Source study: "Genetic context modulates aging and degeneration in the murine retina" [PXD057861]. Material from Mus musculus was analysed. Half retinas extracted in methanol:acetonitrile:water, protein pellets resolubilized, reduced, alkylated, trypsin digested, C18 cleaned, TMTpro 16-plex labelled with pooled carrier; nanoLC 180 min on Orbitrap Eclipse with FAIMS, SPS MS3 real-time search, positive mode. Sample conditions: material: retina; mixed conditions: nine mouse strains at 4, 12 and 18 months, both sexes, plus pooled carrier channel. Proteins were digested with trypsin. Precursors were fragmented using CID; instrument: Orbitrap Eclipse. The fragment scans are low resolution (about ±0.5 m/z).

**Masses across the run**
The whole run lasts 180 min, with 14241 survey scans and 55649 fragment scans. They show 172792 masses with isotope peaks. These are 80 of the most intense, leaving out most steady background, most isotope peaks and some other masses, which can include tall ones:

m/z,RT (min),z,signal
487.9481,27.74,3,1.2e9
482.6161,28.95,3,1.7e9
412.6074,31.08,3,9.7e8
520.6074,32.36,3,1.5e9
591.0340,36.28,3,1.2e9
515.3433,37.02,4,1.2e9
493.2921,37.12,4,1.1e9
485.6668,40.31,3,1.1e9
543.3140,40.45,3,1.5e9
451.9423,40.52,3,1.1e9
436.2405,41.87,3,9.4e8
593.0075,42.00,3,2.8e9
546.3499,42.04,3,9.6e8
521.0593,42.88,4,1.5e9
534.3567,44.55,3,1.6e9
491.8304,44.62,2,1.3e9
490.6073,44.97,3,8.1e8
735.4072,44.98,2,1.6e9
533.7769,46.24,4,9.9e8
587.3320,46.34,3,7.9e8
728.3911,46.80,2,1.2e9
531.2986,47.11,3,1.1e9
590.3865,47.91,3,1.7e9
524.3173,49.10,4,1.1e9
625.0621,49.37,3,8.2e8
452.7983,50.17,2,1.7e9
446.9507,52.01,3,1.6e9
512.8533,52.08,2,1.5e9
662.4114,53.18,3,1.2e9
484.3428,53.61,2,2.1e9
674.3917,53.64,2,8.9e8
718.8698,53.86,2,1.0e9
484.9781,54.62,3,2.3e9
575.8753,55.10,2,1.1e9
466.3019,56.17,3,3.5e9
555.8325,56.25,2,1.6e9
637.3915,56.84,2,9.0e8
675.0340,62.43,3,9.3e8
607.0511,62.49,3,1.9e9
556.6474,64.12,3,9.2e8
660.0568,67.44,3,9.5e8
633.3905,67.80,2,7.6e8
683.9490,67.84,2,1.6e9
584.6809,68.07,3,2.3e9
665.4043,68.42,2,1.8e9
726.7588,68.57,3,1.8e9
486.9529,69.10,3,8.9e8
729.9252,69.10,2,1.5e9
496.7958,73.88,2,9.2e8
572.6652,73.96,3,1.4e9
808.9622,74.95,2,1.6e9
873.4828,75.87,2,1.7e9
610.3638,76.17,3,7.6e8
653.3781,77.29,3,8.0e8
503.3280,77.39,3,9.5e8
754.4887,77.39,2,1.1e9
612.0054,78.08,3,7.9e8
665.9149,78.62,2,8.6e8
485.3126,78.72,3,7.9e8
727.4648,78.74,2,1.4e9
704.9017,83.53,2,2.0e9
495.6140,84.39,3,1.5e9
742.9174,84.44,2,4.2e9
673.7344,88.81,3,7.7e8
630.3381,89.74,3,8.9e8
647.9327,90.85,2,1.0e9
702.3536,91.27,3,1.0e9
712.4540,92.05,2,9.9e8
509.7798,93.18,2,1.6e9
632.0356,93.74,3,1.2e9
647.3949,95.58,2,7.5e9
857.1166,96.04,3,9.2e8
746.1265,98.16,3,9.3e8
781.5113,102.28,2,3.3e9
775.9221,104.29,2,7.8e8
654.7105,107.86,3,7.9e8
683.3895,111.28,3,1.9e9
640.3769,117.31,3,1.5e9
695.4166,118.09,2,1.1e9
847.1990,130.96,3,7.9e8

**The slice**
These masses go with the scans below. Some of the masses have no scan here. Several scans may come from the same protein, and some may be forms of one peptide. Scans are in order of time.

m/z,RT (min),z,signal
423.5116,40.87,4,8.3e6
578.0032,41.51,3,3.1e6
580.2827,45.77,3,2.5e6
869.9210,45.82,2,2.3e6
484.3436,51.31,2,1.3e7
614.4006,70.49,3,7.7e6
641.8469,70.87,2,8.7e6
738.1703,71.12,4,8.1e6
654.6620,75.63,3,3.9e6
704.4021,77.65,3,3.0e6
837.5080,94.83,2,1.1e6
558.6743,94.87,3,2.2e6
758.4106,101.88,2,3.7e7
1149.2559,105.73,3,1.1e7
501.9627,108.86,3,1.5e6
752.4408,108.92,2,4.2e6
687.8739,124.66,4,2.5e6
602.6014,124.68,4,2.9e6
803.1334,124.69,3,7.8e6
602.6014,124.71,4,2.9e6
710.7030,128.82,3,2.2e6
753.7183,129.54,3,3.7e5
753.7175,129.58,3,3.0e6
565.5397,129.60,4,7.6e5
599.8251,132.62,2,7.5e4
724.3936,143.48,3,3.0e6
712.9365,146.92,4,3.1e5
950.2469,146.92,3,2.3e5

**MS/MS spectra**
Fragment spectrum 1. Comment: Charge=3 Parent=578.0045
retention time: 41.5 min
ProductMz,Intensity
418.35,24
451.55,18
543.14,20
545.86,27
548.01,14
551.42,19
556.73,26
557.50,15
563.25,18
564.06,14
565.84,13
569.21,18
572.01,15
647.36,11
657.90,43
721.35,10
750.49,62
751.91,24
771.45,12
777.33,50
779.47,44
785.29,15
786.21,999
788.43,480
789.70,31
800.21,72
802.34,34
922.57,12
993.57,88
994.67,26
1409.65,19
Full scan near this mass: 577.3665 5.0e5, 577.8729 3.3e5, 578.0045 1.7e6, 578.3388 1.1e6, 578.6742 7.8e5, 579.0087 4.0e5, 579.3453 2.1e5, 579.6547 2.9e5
Proposed peptide: [+304.2071]-LAGTYSGGNK[+304.2071]R
Conf.: good
Peak labels:
922.57,y6
657.90,y10^2
779.47,b10^2
993.57,b8-H2O
994.67,b8-H2O M+1

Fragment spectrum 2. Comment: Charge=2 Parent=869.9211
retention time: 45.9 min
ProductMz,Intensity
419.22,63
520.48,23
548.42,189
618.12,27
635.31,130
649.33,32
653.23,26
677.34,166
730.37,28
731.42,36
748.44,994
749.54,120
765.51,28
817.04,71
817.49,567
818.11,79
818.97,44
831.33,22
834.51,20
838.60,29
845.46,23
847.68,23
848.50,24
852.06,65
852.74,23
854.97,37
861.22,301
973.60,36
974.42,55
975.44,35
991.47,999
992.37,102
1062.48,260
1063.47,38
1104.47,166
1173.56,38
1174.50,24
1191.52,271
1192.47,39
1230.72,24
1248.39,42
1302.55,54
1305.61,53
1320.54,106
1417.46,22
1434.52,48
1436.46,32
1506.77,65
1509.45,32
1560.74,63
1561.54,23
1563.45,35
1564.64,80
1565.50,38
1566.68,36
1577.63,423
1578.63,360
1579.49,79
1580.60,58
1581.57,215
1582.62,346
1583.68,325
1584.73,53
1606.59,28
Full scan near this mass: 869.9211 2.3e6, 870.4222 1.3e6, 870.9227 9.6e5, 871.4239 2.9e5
Proposed peptide: [+304.2071]-NEEAQDLSGGMQR
Conf.: firm
Peak labels:
635.31,y6
991.47,y9
1062.48,y10
1191.52,y11
1320.54,y12
419.22,b1
677.34,b3
1104.47,b7
1305.61,b10
1564.64,b12
845.46,y8-H2O
1302.55,y12-H2O
1230.72,b9-H2O
649.33,a3
848.50,a5
548.42,b2 or y5
748.44,y7 or b4
861.22,parent-H2O^2
992.37,y9 M+1
1063.47,y10 M+1
1192.47,y11 M+1
1565.50,b12 M+1

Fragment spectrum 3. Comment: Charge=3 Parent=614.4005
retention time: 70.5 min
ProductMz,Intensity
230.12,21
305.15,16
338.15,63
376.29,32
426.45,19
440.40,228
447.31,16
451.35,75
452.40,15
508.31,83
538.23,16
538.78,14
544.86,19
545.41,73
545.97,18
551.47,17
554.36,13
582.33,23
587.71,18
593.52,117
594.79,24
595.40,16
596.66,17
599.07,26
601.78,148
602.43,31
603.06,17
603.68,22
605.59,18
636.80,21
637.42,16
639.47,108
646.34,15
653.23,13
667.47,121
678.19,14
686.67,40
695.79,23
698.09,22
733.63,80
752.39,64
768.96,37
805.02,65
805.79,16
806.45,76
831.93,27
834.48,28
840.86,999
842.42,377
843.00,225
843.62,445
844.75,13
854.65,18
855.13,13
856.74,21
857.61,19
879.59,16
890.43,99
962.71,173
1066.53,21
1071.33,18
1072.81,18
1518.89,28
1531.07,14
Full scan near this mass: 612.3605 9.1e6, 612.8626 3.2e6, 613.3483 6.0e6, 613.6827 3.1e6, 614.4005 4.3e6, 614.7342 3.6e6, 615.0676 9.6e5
Proposed peptide: [+304.2071]-AAK[+304.2071]PLLMGK[+304.2071]
Conf.: firm
Peak labels:
451.35,y1
508.31,y2
639.47,y3
752.39,y4
962.71,y6
698.09,y7^2
733.63,y8^2
376.29,b1
440.40,b3^2
545.41,b5^2
601.78,b6^2
667.47,b7^2
695.79,b8^2
452.40,y1 M+1

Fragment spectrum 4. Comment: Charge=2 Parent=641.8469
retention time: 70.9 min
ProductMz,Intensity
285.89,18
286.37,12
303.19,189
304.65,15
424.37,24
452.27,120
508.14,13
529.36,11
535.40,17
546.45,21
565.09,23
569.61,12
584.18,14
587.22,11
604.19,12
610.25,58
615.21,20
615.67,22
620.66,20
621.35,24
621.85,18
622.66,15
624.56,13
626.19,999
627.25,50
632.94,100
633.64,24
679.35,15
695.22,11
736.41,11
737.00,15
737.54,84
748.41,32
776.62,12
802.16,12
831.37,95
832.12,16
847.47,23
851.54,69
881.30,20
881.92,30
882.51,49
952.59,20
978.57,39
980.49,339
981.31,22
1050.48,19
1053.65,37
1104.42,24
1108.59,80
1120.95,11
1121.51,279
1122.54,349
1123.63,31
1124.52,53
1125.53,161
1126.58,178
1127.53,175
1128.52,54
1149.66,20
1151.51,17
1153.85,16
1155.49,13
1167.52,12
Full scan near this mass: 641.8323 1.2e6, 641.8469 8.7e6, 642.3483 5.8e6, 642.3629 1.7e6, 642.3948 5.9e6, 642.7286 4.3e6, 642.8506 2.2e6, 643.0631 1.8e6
Proposed peptide: [+304.2071]-FWVNEQR
Conf.: good
Peak labels:
303.19,y2
831.37,y6
452.27,b1
737.54,b3
851.54,b4
980.49,b5
1108.59,b6
621.35,b2-NH3
424.37,a1
610.25,a2
952.59,a5
632.94,parent-H2O^2
981.31,b5 M+1

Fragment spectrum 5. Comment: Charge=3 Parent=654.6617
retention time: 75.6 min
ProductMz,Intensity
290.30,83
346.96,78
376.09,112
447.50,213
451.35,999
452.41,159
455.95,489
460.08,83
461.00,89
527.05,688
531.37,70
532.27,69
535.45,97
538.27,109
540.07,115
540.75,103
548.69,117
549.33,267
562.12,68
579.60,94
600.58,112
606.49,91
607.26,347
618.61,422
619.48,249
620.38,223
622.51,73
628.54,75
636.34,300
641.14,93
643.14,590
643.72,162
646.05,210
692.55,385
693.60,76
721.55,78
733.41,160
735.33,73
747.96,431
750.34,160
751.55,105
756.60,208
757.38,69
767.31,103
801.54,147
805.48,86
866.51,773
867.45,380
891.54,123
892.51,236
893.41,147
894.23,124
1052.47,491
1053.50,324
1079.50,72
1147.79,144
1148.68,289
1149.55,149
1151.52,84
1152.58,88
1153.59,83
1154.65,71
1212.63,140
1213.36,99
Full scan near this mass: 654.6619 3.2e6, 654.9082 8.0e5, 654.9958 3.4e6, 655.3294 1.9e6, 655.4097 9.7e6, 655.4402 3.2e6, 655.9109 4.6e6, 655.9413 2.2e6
Proposed peptide: [+304.2071]-DTMDVWC[+57.0215]NGQK[+304.2071]
Conf.: firm
Peak labels:
451.35,y1
290.30,y2^2
636.34,y3
750.34,y4
455.95,y5^2
548.69,y6^2
721.55,y9^2
767.31,b4
866.51,b5
1052.47,b6
527.05,b6^2
1212.63,b7
607.26,b7^2
692.55,b9^2
756.60,b10^2
733.41,y4-NH3
1079.50,y6-NH3
452.41,y1 M+1
867.45,b5 M+1
1053.50,b6 M+1

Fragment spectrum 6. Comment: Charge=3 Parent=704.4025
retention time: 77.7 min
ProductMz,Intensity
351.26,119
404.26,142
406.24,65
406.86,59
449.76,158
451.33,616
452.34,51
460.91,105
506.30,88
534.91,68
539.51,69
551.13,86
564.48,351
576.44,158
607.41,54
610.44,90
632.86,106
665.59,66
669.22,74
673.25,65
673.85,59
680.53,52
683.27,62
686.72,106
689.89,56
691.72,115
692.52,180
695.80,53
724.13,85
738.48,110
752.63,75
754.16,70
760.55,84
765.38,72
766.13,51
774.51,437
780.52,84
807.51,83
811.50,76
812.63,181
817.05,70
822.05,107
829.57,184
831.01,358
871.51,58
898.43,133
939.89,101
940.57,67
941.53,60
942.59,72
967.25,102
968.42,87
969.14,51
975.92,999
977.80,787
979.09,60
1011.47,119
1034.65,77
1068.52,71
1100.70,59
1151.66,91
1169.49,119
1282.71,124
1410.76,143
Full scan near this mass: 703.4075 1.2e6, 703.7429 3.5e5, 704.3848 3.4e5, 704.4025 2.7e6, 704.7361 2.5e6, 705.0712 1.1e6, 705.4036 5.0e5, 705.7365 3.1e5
Proposed peptide: [+304.2071]-GTFQC[+57.0215]LGTIQHLK[+304.2071]
Conf.: firm
Peak labels:
451.33,y1
564.48,y2
351.26,y3^2
829.57,y4
942.59,y5
1100.70,y7
551.13,y7^2
607.41,y8^2
610.44,b3
738.48,b4
898.43,b5
449.76,b5^2
1011.47,b6
506.30,b6^2
1068.52,b7
534.91,b7^2
1169.49,b8
1282.71,b9
1410.76,b10
774.51,b11^2
831.01,b12^2
811.50,y4-H2O
576.44,b8-H2O^2
632.86,b9-H2O^2
765.38,b11-H2O^2
822.05,b12-H2O^2
452.34,y1 M+1

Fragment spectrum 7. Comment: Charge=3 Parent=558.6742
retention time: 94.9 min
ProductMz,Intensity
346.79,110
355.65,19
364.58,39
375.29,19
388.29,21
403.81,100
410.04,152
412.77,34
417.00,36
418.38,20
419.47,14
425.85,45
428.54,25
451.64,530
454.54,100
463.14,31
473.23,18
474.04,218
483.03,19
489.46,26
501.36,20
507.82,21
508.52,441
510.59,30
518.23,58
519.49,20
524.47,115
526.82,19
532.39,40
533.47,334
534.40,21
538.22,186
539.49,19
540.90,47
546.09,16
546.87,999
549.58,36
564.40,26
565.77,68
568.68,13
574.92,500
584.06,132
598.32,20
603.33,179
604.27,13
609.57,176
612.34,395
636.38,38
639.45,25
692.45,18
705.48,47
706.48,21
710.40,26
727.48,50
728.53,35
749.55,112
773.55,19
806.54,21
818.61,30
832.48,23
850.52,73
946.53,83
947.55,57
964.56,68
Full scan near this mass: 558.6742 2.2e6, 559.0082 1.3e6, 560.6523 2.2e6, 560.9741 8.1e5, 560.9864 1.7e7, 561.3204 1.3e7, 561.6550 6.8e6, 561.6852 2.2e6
Proposed peptide: [+304.2071]-LAFLTNTTGK[+304.2071]
Conf.: firm
Peak labels:
451.64,y1
508.52,y2
609.57,y3
710.40,y4
489.46,b2
636.38,b3
749.55,b4
850.52,b5
964.56,b6
533.47,b7^2
584.06,b8^2
612.34,b9^2
403.81,y5-H2O^2
454.54,y6-H2O^2
474.04,b6-H2O^2
524.47,b7-H2O^2
574.92,b8-H2O^2
603.33,b9-H2O^2

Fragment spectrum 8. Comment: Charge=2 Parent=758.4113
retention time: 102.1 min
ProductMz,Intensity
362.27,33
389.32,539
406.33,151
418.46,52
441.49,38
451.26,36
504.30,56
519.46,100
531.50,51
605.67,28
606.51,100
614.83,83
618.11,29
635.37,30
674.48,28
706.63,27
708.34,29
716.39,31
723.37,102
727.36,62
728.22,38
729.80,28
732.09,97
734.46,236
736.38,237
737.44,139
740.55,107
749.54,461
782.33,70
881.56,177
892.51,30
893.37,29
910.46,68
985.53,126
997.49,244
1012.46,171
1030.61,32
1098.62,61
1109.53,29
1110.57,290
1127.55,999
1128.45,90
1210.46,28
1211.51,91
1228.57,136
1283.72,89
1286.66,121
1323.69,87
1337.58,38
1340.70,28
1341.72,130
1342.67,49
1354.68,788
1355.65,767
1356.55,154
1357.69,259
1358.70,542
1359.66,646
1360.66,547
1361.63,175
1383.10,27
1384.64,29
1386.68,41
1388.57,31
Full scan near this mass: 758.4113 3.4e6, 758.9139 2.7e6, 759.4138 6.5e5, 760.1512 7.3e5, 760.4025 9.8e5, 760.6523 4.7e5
Proposed peptide: [+304.2071]-TLSQFMDTLR
Conf.: firm
Peak labels:
389.32,y3
504.30,y4
635.37,y5
782.33,y6
910.46,y7
997.49,y8
1110.57,y9
406.33,b1
519.46,b2
606.51,b3
734.46,b4
881.56,b5
1012.46,b6
1127.55,b7
1228.57,b8
1341.72,b9
892.51,y7-H2O
716.39,b4-H2O
1109.53,b7-H2O
1211.51,b8-NH3
1323.69,b9-H2O
749.54,parent-H2O^2
1128.45,b7 M+1
1342.67,b9 M+1

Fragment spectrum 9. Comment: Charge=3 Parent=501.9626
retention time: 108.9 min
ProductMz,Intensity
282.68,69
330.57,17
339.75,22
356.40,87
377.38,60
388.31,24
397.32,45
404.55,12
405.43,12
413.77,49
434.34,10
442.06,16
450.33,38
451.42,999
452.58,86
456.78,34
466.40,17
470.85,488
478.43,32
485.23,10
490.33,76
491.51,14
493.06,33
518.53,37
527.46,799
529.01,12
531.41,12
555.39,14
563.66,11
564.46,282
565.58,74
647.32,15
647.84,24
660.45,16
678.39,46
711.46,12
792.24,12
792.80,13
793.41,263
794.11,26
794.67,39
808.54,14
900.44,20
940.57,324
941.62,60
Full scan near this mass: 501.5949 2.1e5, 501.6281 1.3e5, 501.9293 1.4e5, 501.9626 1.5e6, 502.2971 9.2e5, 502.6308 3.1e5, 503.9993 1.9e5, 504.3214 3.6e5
Proposed peptide: [+304.2071]-EMLDFLK[+304.2071]
Conf.: firm
Peak labels:
451.42,y1
564.46,y2
356.40,y3^2
413.77,y4^2
678.39,b3
793.41,b4
397.32,b4^2
940.57,b5
527.46,b6^2
388.31,b4-H2O^2
518.53,b6-H2O^2
452.58,y1 M+1
565.58,y2 M+1
941.62,b5 M+1

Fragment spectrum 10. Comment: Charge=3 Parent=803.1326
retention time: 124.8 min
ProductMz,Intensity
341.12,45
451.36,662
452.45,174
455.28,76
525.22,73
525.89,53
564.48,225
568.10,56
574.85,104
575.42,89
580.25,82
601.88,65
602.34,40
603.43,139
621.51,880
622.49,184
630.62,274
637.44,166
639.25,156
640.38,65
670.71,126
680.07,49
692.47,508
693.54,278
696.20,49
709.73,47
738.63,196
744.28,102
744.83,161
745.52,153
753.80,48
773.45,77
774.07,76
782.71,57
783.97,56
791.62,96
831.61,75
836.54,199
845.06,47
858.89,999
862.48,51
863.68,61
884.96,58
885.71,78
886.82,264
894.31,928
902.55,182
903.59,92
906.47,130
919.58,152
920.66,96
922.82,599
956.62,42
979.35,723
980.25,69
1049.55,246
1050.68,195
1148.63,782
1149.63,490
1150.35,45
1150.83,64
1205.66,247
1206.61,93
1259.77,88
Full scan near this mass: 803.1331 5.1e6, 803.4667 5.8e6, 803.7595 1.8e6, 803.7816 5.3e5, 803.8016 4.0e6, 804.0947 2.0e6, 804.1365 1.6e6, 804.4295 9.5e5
Proposed peptide: [+304.2071]-IGDLQAFVGPDAGGIAGLK[+304.2071]
Conf.: firm
Peak labels:
451.36,y1
564.48,y2
621.51,y3
692.47,y4
862.48,y6
919.58,y7
601.88,y10^2
1259.77,y11
630.62,y11^2
680.07,y12^2
831.61,b5
902.55,b6
1049.55,b7
1148.63,b8
574.85,b8^2
1205.66,b9
773.45,b13^2
858.89,b15^2
894.31,b16^2
922.82,b17^2
979.35,b18^2
884.96,b16-H2O^2
603.43,y3-H2O or b9^2
452.45,y1 M+1
622.49,y3 M+1
693.54,y4 M+1
903.59,b6 M+1
920.66,y7 M+1
1050.68,b7 M+1
1149.63,b8 M+1
1206.61,b9 M+1

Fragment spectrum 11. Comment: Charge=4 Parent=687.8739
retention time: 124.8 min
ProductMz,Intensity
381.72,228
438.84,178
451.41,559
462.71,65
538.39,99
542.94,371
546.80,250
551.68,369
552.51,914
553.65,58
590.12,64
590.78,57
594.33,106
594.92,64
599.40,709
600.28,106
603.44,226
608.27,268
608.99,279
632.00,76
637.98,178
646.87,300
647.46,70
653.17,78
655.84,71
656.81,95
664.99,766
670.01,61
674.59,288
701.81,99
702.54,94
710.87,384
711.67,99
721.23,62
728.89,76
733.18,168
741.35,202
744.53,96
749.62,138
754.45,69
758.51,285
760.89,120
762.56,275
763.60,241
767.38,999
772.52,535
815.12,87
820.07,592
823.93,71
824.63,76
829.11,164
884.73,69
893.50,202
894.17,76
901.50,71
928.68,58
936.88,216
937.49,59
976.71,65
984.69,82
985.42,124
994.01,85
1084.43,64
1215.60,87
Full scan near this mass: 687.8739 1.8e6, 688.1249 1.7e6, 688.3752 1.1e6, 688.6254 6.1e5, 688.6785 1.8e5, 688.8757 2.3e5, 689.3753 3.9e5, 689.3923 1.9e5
Proposed peptide: [+304.2071]-TTSFC[+57.0215]NSLIQSLESNPLTK[+304.2071]
Conf.: firm
Peak labels:
451.41,y1
552.51,y2
762.56,y4
381.72,y4^2
438.84,y5^2
546.80,y7^2
603.44,y8^2
646.87,y9^2
710.87,y10^2
767.38,y11^2
823.93,y12^2
594.33,b3
741.35,b4
901.50,b5
1215.60,b8
664.99,b9^2
728.89,b10^2
772.52,b11^2
829.11,b12^2
893.50,b13^2
936.88,b14^2
994.01,b15^2
744.53,y4-H2O
637.98,y9-H2O^2
758.51,y11-H2O^2
815.12,y12-H2O^2
655.84,b9-H2O^2
820.07,b12-H2O^2
884.73,b13-H2O^2
553.65,y2 M+1

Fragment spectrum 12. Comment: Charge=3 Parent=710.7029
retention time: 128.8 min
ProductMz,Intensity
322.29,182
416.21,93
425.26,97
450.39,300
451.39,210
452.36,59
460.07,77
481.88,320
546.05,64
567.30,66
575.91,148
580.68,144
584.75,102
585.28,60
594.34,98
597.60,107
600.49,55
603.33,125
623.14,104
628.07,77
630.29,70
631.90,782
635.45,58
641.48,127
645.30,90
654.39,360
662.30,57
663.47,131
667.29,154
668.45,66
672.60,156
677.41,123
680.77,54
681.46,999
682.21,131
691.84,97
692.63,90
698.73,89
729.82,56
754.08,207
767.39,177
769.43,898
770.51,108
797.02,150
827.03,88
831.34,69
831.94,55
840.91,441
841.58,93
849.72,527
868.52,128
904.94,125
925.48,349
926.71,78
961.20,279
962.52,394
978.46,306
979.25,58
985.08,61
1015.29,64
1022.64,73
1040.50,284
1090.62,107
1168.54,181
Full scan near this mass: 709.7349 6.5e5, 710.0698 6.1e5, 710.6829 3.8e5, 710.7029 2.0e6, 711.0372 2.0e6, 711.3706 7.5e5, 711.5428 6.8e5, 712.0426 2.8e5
Proposed peptide: [+304.2071]-ALSSWLQDGVDGFQFR
Conf.: firm
Peak labels:
322.29,y2
450.39,y3
654.39,y5
769.43,y6
868.52,y7
925.48,y8
1040.50,y9
1168.54,y10
584.75,y10^2
641.48,y11^2
663.47,b4
849.72,b5
962.52,b6
481.88,b6^2
1090.62,b7
603.33,b8^2
631.90,b9^2
681.46,b10^2
767.39,b12^2
840.91,b13^2
904.94,b14^2
978.46,b15^2
575.91,y10-H2O^2
594.34,b8-H2O^2
672.60,b10-H2O^2
831.94,b13-H2O^2
635.45,a4
770.51,y6 M+1

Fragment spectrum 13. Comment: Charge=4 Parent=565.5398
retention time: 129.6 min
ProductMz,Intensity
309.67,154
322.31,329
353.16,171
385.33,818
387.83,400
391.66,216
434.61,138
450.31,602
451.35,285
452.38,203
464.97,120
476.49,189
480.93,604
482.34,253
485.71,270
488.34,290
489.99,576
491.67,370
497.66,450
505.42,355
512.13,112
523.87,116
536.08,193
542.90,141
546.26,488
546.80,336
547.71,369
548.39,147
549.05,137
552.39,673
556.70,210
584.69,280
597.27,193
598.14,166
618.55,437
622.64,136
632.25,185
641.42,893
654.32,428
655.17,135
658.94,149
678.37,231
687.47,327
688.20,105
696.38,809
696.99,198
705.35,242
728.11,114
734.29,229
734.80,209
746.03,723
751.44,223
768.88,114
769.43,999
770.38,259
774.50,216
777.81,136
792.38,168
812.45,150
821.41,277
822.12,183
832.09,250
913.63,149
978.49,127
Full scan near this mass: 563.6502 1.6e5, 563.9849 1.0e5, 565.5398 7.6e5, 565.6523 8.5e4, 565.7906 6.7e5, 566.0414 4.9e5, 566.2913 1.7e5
Against scan 12, this peptide measures about 129.04 Da heavier. Shared peaks include scan 12's y2, y3, y5, y6 and y11^2. Shifted by that mass, divided by the ion's charge: that scan's b9^2 to 696.38 (b10^2 here), b10^2 to 746.03 (b11^2 here), b12^2 to 832.09 (b13^2 here).
Proposed peptide: [+304.2071]-EALSSWLQDGVDGFQFR
Conf.: firm
Peak labels:
322.31,y2
450.31,y3
597.27,y4
654.32,y5
769.43,y6
385.33,y6^2
641.42,y11^2
821.41,y14^2
913.63,y16^2
505.42,b2
618.55,b3
696.38,b10^2
746.03,b11^2
832.09,b13^2
751.44,y6-H2O
774.50,b5-H2O
658.94,b9-H2O^2
687.47,b4-H2O or b10-H2O^2
655.17,y5 M+1
770.38,y6 M+1

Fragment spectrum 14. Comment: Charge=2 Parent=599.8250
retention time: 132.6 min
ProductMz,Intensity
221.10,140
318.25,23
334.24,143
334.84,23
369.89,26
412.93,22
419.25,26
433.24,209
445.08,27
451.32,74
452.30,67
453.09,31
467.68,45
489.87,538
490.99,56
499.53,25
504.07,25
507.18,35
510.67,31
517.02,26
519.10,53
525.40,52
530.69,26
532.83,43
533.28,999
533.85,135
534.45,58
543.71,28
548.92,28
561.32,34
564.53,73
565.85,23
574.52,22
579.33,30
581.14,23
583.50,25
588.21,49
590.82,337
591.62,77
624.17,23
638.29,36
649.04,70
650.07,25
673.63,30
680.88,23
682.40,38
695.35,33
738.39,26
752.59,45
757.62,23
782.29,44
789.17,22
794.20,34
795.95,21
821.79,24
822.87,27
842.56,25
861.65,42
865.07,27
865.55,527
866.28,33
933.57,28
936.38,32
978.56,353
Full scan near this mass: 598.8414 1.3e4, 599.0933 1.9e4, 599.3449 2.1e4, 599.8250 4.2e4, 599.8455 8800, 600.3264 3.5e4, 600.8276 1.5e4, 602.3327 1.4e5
Proposed peptide: [+304.2071]-FWGGILSD
Conf.: firm
Peak labels:
221.10,y2
334.24,y3
561.32,y6
695.35,b3
752.59,b4
865.55,b5
978.56,b6
590.82,parent-H2O^2

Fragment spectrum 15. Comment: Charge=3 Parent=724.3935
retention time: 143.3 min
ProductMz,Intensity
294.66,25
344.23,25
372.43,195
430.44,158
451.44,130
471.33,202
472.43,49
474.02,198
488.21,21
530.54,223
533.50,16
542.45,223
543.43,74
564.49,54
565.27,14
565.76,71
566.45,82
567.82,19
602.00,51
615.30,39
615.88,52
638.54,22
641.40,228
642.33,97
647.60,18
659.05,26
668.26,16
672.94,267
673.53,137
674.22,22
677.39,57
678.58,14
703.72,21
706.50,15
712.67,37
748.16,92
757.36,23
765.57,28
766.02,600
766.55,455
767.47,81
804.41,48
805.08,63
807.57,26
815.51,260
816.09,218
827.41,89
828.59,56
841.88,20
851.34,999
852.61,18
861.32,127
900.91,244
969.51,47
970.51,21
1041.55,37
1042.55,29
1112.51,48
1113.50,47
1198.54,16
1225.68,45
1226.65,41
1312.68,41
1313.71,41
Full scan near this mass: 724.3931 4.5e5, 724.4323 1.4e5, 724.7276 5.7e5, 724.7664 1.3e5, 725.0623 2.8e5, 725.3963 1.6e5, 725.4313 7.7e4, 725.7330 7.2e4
Proposed peptide: [+42.0106]-TDLVAVWDVALSDGVHK[+304.2071]
Conf.: firm
Peak labels:
451.44,y1
430.44,y5^2
474.02,y6^2
530.54,y7^2
672.94,y10^2
766.02,y11^2
815.51,y12^2
851.34,y13^2
900.91,y14^2
372.43,b3
471.33,b4
542.45,b5
641.40,b6
827.41,b7
1041.55,b9
1112.51,b10
1225.68,b11
1312.68,b12
861.32,b16^2
472.43,b4 M+1
543.43,b5 M+1
642.33,b6 M+1
828.59,b7 M+1
1042.55,b9 M+1
1226.65,b11 M+1
1313.71,b12 M+1

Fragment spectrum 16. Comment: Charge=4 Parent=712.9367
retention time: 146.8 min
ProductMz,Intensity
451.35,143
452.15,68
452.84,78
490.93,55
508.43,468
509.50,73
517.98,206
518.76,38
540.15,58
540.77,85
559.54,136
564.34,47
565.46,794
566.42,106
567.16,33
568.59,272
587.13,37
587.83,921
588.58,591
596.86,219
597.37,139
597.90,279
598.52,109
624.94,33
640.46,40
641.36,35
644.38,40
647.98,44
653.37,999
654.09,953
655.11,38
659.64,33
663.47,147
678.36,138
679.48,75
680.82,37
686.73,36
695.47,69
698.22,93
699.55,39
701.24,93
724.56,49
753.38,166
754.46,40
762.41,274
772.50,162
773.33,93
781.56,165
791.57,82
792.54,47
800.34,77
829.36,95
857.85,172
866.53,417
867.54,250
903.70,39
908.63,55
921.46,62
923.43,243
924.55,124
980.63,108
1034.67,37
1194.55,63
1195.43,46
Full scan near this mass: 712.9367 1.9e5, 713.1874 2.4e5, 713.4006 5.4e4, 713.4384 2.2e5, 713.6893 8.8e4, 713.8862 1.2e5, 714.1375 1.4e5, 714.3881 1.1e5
Proposed peptide: [+304.2071]-TTTLSILTGLLPPTSGTVLIGGK[+304.2071]
Conf.: firm
Peak labels:
451.35,y1
508.43,y2
565.46,y3
678.36,y4
791.57,y5
772.50,y13^2
829.36,y14^2
921.46,b6
1034.67,b7
517.98,b7^2
701.24,b11-H2O^2
568.59,y9^2 or b8^2
857.85,y15^2 or b14^2
509.50,y2 M+1
566.42,y3 M+1
679.48,y4 M+1
792.54,y5 M+1

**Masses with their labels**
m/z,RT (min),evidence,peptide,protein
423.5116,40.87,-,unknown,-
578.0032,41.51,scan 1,[+304.2071]-LAGTYSGGNK[+304.2071]R,Abca4
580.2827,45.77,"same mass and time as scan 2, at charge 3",[+304.2071]-NEEAQDLSGGMQR,Abca4
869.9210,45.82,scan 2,[+304.2071]-NEEAQDLSGGMQR,Abca4
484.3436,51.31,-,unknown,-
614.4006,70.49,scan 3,[+304.2071]-AAK[+304.2071]PLLMGK[+304.2071],Abca4
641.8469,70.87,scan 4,[+304.2071]-FWVNEQR,Abca4
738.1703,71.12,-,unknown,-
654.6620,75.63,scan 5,[+304.2071]-DTMDVWC[+57.0215]NGQK[+304.2071],Faim
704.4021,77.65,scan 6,[+304.2071]-GTFQC[+57.0215]LGTIQHLK[+304.2071],Abca4
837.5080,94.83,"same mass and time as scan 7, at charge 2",[+304.2071]-LAFLTNTTGK[+304.2071],Plcb4
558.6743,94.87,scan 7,[+304.2071]-LAFLTNTTGK[+304.2071],Plcb4
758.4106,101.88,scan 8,[+304.2071]-TLSQFMDTLR,Abca4
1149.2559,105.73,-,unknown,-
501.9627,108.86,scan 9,[+304.2071]-EMLDFLK[+304.2071],Abca4
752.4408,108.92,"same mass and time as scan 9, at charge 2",[+304.2071]-EMLDFLK[+304.2071],Abca4
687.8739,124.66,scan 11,[+304.2071]-TTSFC[+57.0215]NSLIQSLESNPLTK[+304.2071],Abca4
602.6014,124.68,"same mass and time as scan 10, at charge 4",[+304.2071]-IGDLQAFVGPDAGGIAGLK[+304.2071],a variant or close relative of Slc3a2
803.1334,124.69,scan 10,[+304.2071]-IGDLQAFVGPDAGGIAGLK[+304.2071],a variant or close relative of Slc3a2
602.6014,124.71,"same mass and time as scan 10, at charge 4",[+304.2071]-IGDLQAFVGPDAGGIAGLK[+304.2071],a variant or close relative of Slc3a2
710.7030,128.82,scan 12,[+304.2071]-ALSSWLQDGVDGFQFR,Slc3a2
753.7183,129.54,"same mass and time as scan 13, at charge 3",[+304.2071]-EALSSWLQDGVDGFQFR,Slc3a2
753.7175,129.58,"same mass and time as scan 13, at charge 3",[+304.2071]-EALSSWLQDGVDGFQFR,Slc3a2
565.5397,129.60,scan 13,[+304.2071]-EALSSWLQDGVDGFQFR,Slc3a2
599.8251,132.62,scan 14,[+304.2071]-FWGGILSD,Abca4
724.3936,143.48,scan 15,[+42.0106]-TDLVAVWDVALSDGVHK[+304.2071],Faim
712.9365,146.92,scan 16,[+304.2071]-TTTLSILTGLLPPTSGTVLIGGK[+304.2071],Abca4
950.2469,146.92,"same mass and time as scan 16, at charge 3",[+304.2071]-TTTLSILTGLLPPTSGTVLIGGK[+304.2071],Abca4

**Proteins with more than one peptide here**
- Scans 1, 2, 3, 4, 6, 8, 9, 11, 14 and 16: 10 peptides of Retinal-specific phospholipid-transporting ATPase ABCA4 (Abca4, O35600). These scans cover residues 131-140, 272-279, 366-384, 389-397, 970-992, 1056-1068, 1549-1555, 1600-1606, 2066-2076 and 2145-2157 of its 2310 residues.
- Scans 5 and 15: 2 peptides of Fas apoptotic inhibitory molecule 1 (Faim, Q9WUD8). These scans cover residues 2-18 and 116-126 of its 179 residues.
- Scans 10, 12 and 13: 3 peptides of Amino acid transporter heavy chain SLC3A2 (Slc3a2, P10852) or of its close relatives.